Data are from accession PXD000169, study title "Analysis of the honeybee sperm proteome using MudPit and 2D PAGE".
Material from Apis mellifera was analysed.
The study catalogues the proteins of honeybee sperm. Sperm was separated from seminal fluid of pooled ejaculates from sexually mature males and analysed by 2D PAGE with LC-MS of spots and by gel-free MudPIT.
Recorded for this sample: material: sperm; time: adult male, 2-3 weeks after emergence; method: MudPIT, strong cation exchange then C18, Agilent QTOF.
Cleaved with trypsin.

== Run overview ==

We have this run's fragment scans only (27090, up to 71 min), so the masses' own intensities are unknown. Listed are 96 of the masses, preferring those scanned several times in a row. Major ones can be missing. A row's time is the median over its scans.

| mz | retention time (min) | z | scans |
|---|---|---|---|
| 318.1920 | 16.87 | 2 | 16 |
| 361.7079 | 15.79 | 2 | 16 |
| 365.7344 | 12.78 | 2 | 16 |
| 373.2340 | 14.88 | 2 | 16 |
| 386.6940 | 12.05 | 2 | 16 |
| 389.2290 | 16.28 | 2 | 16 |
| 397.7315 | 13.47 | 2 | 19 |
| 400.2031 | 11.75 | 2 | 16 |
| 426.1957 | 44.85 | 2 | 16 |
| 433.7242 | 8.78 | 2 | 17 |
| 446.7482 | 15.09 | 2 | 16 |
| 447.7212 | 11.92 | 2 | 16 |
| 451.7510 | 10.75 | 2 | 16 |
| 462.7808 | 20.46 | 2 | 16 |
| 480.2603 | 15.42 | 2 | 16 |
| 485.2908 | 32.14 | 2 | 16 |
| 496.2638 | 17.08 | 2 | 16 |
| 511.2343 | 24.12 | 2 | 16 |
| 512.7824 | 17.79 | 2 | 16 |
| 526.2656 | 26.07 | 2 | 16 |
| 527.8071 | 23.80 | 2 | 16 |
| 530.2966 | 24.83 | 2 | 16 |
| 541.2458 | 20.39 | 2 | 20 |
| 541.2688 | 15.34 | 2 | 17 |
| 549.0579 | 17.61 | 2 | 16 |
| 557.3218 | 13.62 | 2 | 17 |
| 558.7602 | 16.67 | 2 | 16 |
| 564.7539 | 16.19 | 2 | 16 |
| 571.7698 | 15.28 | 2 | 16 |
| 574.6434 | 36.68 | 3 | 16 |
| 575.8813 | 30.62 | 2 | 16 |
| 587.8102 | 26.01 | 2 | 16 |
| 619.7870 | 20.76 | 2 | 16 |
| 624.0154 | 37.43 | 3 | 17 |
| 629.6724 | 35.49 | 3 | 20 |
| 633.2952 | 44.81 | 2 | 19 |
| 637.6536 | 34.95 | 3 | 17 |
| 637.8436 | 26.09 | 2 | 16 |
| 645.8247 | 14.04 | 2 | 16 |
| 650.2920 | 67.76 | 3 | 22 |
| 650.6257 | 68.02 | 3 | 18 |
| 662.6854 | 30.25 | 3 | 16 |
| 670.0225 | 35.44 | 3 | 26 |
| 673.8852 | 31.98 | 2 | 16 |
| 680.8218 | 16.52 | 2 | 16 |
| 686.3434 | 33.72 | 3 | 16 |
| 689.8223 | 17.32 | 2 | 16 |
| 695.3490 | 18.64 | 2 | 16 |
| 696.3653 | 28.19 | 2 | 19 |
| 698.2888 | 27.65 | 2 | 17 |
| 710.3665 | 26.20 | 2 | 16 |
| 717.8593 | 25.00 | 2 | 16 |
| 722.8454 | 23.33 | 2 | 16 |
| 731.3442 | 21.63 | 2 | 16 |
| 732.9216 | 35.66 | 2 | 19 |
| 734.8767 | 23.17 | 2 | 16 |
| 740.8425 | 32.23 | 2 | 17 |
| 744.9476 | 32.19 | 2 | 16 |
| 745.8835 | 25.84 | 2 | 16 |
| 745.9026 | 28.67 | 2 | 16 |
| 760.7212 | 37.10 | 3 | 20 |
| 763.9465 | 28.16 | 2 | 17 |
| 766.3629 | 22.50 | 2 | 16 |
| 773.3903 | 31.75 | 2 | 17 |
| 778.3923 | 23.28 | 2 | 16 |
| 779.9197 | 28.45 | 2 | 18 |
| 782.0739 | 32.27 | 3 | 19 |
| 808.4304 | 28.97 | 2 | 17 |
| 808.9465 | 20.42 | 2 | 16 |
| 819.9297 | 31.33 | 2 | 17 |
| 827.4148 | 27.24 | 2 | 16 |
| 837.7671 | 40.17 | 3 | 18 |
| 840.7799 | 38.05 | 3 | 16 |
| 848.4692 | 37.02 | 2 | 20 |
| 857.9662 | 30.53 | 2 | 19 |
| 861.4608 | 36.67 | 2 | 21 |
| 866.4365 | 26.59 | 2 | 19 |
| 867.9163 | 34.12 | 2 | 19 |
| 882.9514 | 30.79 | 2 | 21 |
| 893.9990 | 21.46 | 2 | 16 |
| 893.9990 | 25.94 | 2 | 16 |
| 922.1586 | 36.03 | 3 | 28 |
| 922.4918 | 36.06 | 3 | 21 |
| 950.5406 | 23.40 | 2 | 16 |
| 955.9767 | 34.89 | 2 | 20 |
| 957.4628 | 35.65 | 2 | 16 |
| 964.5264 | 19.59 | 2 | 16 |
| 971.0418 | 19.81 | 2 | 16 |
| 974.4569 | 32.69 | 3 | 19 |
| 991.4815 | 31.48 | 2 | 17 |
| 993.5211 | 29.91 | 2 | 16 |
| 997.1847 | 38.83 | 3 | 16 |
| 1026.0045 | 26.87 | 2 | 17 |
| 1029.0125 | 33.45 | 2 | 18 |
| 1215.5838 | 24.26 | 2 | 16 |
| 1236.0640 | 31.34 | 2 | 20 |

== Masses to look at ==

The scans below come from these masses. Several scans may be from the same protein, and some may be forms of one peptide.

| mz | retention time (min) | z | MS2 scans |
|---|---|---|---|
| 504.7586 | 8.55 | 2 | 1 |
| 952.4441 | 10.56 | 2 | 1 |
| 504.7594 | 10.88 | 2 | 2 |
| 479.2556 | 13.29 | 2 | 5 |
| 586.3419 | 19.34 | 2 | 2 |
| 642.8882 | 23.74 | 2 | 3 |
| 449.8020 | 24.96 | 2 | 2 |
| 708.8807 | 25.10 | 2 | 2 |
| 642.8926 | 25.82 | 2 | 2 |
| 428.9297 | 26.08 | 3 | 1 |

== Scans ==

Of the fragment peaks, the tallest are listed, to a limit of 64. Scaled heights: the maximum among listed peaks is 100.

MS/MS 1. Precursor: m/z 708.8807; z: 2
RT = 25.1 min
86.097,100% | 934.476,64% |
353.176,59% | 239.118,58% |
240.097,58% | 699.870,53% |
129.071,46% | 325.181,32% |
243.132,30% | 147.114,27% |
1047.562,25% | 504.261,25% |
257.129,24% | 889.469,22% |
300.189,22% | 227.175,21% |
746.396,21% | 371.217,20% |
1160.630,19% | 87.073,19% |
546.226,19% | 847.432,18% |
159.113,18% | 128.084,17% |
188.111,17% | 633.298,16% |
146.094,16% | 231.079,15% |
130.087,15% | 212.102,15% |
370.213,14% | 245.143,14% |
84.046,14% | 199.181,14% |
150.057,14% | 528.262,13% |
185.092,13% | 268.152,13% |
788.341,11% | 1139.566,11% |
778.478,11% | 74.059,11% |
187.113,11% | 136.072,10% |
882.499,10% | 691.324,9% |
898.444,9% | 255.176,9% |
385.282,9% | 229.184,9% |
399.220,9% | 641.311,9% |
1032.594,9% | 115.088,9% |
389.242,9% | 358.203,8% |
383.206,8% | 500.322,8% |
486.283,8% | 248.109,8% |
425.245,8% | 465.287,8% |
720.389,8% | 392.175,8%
Explained peaks:
147.114	y1
389.242	y3
504.261	y4
633.298	y5
746.396	y6
847.432	y7
934.476	y8
1047.562	y9
1160.630	y10
257.129	b2
370.213	b3
130.087	y1-NH3
371.217	y3-H2O
239.118	b2-H2O
240.097	b2-NH3
353.176	b3-NH3
465.287	b4-H2O
1139.566	b10-H2O
699.870	precursor-H2O 2+
199.181	int. IL-CO
227.175	int. IL
243.132	int. LE
74.059	T immonium
84.046	E-H2O immonium
86.097	L/I immonium
Leading candidate: QQILSTLEDELK 0.99

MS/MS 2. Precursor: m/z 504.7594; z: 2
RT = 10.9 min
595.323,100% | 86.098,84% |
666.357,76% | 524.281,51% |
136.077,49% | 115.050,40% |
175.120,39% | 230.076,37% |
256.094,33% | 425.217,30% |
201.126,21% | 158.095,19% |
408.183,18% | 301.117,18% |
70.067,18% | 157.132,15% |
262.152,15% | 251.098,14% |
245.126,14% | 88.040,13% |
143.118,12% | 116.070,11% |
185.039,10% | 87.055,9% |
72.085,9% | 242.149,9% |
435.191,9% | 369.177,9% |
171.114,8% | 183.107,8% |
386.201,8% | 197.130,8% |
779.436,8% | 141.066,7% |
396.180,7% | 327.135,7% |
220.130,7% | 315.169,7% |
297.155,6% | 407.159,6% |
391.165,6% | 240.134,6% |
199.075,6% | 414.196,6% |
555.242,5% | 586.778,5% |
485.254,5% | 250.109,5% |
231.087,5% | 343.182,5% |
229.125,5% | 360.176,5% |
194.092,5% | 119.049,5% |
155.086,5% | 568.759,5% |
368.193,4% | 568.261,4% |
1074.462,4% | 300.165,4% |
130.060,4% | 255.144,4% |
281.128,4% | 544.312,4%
Explained peaks:
175.120	y1
262.152	y2
425.217	y3
524.281	y4
595.323	y5
666.357	y6
779.436	y7
115.050	b2
230.076	b3
414.196	b5
158.095	y1-NH3
245.126	y2-NH3
408.183	y3-NH3
396.180	b5-H2O
87.055	a2
386.201	a5
143.118	int. AV-CO
171.114	int. AV
242.149	int. AAV
251.098	int. YS
86.098	L/I immonium
88.040	D immonium
136.077	Y immonium
Leading candidate: GGDLAAVYSR 0.99

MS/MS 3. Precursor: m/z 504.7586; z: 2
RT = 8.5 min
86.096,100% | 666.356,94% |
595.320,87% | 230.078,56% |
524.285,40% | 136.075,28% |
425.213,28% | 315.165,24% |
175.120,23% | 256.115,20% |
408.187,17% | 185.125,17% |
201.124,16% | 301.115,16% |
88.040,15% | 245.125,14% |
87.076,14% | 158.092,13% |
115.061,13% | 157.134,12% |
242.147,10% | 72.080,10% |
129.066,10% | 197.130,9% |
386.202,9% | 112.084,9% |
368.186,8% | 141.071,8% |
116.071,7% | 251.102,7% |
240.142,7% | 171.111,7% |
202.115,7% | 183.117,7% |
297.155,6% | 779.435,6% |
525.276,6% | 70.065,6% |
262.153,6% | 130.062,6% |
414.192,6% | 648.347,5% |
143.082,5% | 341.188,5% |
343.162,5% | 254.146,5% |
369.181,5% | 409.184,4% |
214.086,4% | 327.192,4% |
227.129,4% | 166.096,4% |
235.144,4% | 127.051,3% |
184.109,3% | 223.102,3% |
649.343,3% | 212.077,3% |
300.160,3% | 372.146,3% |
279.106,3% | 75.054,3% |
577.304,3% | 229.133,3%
Same precursor as scan 2, but 2 min earlier. Shared peaks include scan 2's b5, y1, y2, y3, y4, y5, y6 and y7.
Explained peaks:
175.120	y1
262.153	y2
425.213	y3
524.285	y4
595.320	y5
666.356	y6
779.435	y7
230.078	b3
343.162	b4
414.192	b5
158.092	y1-NH3
245.125	y2-NH3
408.187	y3-NH3
577.304	y5-H2O
648.347	y6-H2O
649.343	y6-NH3
315.165	a4
386.202	a5
143.082	int. AA
157.134	int. LA-CO
171.111	int. AV
185.125	int. LA
242.147	int. AAV
251.102	int. YS
300.160	int. DLA
72.080	V immonium
86.096	L/I immonium
88.040	D immonium
112.084	R-NH3 immonium
136.075	Y immonium
409.184	y3-NH3 iso1
Leading candidate: GGDLAAVYSR 0.99

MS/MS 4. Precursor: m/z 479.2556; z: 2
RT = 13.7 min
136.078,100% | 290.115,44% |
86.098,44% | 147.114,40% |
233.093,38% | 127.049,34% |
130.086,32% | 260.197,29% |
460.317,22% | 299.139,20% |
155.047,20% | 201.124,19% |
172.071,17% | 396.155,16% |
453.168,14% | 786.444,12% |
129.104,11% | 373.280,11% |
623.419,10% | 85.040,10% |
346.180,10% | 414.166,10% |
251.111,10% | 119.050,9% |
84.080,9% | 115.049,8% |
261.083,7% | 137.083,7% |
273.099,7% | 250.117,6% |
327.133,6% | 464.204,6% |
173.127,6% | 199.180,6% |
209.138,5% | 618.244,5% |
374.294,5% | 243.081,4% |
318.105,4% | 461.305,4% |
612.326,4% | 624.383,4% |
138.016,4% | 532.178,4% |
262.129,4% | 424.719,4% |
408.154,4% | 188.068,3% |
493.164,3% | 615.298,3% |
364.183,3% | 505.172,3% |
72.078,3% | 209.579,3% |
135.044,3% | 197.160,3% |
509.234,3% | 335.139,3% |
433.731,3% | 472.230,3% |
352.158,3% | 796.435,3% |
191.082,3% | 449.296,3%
Explained peaks:
147.114	y1
260.197	y2
373.280	y3
460.317	y4
786.444	y6
172.071	b2
335.139	b3
129.104	y1-H2O
130.086	y1-NH3
155.047	b2-NH3
318.105	b3-NH3
173.127	int. SL-CO
201.124	int. SL
299.139	int. YY-CO
327.133	int. YY
346.180	int. YSL-H2O
364.183	int. YSL
396.155	int. YYS-H2O
414.166	int. YYS
84.080	K-NH3 immonium
86.098	L/I immonium
136.078	Y immonium
137.083	Y immonium iso1
Leading candidate: GNYYSLIK 0.99

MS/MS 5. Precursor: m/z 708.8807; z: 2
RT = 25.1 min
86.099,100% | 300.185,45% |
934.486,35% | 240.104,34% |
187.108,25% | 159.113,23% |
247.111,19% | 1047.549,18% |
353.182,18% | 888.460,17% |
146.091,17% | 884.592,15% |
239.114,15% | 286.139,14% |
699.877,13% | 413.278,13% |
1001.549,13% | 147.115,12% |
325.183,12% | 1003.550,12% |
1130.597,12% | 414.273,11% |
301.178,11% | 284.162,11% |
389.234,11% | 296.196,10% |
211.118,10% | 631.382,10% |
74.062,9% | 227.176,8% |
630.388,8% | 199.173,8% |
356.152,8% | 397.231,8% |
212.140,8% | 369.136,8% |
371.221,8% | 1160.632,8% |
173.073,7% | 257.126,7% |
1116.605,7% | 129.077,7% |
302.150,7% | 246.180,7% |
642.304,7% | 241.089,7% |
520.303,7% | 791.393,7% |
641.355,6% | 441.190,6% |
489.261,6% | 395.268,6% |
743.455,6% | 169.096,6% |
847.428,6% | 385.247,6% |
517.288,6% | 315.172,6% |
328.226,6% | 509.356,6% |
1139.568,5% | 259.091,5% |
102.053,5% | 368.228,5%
The same precursor as scan 1 and at about the same time. The peaks in common include that scan's b2, y1, y3, y7, y8, y9 and y10.
Explained peaks:
147.115	y1
389.234	y3
847.428	y7
934.486	y8
1047.549	y9
1160.632	y10
257.126	b2
371.221	y3-H2O
239.114	b2-H2O
240.104	b2-NH3
353.182	b3-NH3
1139.568	b10-H2O
699.877	precursor-H2O 2+
74.062	T immonium
86.099	L/I immonium
102.053	E immonium
Leading candidate: QQILSTLEDELK 0.99

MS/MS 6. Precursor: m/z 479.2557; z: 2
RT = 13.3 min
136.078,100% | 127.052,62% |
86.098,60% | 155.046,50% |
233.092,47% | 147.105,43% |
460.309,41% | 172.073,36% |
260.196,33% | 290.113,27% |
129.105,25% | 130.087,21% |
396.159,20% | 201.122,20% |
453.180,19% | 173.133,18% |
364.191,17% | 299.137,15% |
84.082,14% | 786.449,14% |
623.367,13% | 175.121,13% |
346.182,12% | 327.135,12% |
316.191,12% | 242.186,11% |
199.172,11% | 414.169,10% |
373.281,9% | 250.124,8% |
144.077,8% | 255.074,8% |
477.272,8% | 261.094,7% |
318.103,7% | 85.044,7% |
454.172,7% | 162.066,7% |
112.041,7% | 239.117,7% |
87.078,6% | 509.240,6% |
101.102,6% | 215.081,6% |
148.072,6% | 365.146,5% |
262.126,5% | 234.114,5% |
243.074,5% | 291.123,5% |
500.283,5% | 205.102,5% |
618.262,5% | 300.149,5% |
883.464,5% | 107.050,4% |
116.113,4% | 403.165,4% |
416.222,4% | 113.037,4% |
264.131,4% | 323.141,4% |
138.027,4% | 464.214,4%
The same precursor as scan 4 and at about the same time. Shared peaks include scan 4's b2, y2, y3, y4 and y6.
Explained peaks:
260.196	y2
373.281	y3
460.309	y4
623.367	y5
786.449	y6
172.073	b2
129.105	y1-H2O
130.087	y1-NH3
242.186	y2-H2O
883.464	y7-NH3
155.046	b2-NH3
318.103	b3-NH3
144.077	a2
201.122	int. SL
299.137	int. YY-CO
327.135	int. YY
346.182	int. YSL-H2O
364.191	int. YSL
396.159	int. YYS-H2O
414.169	int. YYS
477.272	int. YSLI
84.082	K-NH3 immonium
86.098	L/I immonium
136.078	Y immonium
Leading candidate: GNYYSLIK 0.99

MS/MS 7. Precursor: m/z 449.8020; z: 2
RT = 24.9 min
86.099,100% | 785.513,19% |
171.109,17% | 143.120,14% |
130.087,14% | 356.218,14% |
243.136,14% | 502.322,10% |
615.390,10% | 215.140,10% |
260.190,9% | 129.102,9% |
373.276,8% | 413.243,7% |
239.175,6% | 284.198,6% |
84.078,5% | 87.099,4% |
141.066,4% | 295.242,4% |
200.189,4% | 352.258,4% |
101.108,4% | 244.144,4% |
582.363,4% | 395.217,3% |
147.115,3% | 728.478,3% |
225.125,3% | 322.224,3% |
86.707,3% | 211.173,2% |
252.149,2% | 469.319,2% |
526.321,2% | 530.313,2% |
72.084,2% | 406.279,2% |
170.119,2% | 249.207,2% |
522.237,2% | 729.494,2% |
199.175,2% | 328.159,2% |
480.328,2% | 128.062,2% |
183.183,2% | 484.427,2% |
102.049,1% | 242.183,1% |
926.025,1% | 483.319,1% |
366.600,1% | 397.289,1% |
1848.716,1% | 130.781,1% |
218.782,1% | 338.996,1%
Explained peaks:
147.115	y1
260.190	y2
373.276	y3
502.322	y4
615.390	y5
728.478	y6
785.513	y7
171.109	b2
284.198	b3
397.289	b4
526.321	b5
129.102	y1-H2O
130.087	y1-NH3
242.183	y2-H2O
143.120	a2
215.140	int. LE-CO
225.125	int. LE-H2O
243.136	int. LE
356.218	int. ILE
413.243	int. GILE
84.078	K-NH3 immonium
86.099	L/I immonium
101.108	K immonium
244.144	int. LE iso1
729.494	y6 iso1
Leading candidate: IGILELIK 0.99

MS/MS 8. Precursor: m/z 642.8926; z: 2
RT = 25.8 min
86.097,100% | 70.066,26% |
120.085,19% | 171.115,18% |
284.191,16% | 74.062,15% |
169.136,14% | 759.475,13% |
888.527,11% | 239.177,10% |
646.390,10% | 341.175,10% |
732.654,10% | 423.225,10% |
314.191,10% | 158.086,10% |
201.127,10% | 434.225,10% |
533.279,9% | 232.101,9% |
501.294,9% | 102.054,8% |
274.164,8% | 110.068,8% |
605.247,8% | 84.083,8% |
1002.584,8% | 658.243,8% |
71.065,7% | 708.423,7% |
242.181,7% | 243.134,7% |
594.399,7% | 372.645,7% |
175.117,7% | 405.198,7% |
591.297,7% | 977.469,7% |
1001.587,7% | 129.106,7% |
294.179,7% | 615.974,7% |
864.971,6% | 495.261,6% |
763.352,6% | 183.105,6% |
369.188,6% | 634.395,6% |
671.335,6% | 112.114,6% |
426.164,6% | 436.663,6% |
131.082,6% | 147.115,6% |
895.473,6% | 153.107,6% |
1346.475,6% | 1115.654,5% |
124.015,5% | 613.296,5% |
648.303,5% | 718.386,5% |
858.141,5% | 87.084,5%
Relative to scan 7, this peptide measures about 386.18 Da heavier. The peaks in common include scan 7's b2, b3 and y1. Shifted by that mass: that scan's y3 to 759.475 (y6 here), y5 to 1001.587 (y8 here).
Explained peaks:
147.115	y1
405.198	y3
533.279	y4
646.390	y5
759.475	y6
888.527	y7
1001.587	y8
501.294	y8 2+
171.115	b2
284.191	b3
129.106	y1-H2O
153.107	b2-H2O
634.395	precursor-NH3 2+
84.083	K-NH3 immonium
86.097	L/I immonium
102.054	E immonium
1002.584	y8 iso1
Leading candidate: IGILELIKEEK 0.99

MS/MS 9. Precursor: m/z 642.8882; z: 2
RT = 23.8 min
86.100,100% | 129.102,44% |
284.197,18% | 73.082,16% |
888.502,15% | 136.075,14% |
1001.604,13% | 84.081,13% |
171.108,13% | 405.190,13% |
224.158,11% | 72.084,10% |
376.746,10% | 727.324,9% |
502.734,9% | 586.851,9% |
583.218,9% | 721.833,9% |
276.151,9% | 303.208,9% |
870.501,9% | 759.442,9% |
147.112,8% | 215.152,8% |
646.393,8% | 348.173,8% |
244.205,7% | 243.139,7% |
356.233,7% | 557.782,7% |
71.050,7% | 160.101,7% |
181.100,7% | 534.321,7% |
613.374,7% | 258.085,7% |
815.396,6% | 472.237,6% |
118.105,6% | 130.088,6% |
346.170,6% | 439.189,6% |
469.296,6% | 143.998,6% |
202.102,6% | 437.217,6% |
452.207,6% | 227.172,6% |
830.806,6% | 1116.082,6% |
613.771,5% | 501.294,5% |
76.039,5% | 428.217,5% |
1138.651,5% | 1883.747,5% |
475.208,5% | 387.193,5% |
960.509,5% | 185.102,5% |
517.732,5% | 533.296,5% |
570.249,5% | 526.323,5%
Same precursor as scan 8, but 2 min earlier. Shared peaks include scan 8's b2, b3, y1, y3, y5, y8 and y8 2+.
Explained peaks:
147.112	y1
276.151	y2
405.190	y3
533.296	y4
646.393	y5
759.442	y6
888.502	y7
1001.604	y8
501.294	y8 2+
171.108	b2
284.197	b3
526.323	b5
1138.651	b10
129.102	y1-H2O
130.088	y1-NH3
387.193	y3-H2O
870.501	y7-H2O
469.296	int. ILEL
84.081	K-NH3 immonium
Leading candidate: IGILELIKEEK 0.99

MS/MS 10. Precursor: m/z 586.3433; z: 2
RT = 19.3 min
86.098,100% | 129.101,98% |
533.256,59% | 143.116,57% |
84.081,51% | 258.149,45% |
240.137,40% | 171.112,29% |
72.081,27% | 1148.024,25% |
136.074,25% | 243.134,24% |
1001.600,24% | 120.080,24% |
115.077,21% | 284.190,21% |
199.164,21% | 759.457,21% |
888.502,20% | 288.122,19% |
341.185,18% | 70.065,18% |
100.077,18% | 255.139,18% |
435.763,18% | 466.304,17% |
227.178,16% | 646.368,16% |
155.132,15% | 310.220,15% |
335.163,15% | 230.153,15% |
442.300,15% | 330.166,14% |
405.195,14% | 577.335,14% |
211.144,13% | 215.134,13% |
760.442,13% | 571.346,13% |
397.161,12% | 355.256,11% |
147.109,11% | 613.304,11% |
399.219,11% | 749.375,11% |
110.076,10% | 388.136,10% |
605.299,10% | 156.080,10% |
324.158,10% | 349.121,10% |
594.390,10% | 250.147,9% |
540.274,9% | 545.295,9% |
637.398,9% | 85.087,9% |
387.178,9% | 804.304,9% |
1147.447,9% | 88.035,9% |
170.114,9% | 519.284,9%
Relative to scan 9, this peptide measures about 113.09 Da lighter. Recurring here: scan 9's y1, y3, y6, y7 and y8. Shifted by that mass: scan 9's b3 to 171.112 (b2 here).
Explained peaks:
147.109	y1
405.195	y3
646.368	y5
759.457	y6
888.502	y7
1001.600	y8
171.112	b2
284.190	b3
129.101	y1-H2O
258.149	y2-H2O
387.178	y3-H2O
435.763	y7-H2O 2+
143.116	a2
577.335	precursor-H2O 2+
84.081	K-NH3 immonium
86.098	L/I immonium
Leading candidate: GILELIKEEK 0.90

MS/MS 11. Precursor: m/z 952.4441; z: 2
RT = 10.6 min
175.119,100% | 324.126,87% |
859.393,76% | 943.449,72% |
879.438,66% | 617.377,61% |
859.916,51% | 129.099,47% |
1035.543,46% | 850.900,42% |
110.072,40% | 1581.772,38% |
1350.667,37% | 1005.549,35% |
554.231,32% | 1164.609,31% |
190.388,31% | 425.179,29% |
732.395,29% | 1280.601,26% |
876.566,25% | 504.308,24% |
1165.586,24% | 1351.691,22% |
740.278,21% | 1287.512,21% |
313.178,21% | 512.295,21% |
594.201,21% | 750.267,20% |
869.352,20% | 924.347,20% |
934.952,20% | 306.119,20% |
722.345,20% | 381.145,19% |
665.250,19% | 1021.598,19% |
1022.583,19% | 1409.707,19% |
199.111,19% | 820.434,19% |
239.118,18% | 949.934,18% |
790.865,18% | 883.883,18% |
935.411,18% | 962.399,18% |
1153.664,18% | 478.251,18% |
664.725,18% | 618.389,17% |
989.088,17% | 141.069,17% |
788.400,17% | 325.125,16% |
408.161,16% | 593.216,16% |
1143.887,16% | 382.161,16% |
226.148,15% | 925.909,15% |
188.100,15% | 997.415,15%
Explained peaks:
175.119	y1
504.308	y4
617.377	y5
732.395	y6
879.438	y7
1035.543	y9
1164.609	y10
1350.667	y12
790.865	y14 2+
859.393	y15 2+
324.126	b3
425.179	b4
554.231	b5
740.278	b7
869.352	b8
1287.512	b12
850.900	y15-NH3 2+
306.119	b3-H2O
593.216	b6-H2O
943.449	precursor-H2O 2+
239.118	int. HT
110.072	H immonium
325.125	b3 iso1
618.389	y5 iso1
1351.691	y12 iso1
Leading candidate: GEHTEGEEGVFDISNKR 0.99

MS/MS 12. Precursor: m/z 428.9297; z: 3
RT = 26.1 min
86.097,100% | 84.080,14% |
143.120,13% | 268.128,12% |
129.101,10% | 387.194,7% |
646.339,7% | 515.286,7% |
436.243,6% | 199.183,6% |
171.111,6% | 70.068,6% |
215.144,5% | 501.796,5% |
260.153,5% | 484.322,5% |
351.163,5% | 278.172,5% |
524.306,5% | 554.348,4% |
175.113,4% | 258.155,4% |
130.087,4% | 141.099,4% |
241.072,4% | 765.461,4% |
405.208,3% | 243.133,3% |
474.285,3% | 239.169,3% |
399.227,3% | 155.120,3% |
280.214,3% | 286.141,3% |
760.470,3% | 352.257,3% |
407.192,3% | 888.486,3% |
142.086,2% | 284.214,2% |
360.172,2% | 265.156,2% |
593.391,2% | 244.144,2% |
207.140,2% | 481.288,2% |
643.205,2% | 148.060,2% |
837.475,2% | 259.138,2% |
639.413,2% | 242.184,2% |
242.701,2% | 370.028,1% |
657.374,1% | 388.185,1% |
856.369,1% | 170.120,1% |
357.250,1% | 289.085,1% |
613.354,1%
Explained peaks:
405.208	y3
888.486	y7
171.111	b2
639.413	b6
129.101	y1-H2O
130.087	y1-NH3
258.155	y2-H2O
259.138	y2-NH3
387.194	y3-H2O
388.185	y3-NH3
515.286	y4-H2O
436.243	y7-NH3 2+
143.120	a2
242.184	int. IK
243.133	int. LE
84.080	K-NH3 immonium
86.097	L/I immonium
Leading candidate: IGILELIKEEK 0.90

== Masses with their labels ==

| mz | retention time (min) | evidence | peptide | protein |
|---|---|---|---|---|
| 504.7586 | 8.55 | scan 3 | GGDLAAVYSR | arginine kinase (A0A7M7MX39) |
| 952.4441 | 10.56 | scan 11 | GEHTEGEEGVFDISNKR | arginine kinase (A0A7M7MX39) |
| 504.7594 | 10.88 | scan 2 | GGDLAAVYSR | arginine kinase (A0A7M7MX39) |
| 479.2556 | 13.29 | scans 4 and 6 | GNYYSLIK | arginine kinase (A0A7M7MX39) |
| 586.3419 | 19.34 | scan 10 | GILELIKEEK | arginine kinase (A0A7M7MX39) |
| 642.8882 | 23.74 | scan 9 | IGILELIKEEK | arginine kinase (A0A7M7MX39) |
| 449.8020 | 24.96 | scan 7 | IGILELIK | arginine kinase (A0A7M7MX39) |
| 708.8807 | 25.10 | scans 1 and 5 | QQILSTLEDELK | arginine kinase (A0A7M7MX39) |
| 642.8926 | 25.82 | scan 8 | IGILELIKEEK | arginine kinase (A0A7M7MX39) |
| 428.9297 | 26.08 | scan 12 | IGILELIKEEK | arginine kinase (A0A7M7MX39) |

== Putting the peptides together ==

- Scans 1, 2, 3, 4, 5, 6, 7, 8, 9, 10, 11 and 12: 7 peptides of arginine kinase (LOC409807, A0A7M7MX39). These scans cover residues 170-189, 253-262, 330-346 and 361-371 of its 377 residues.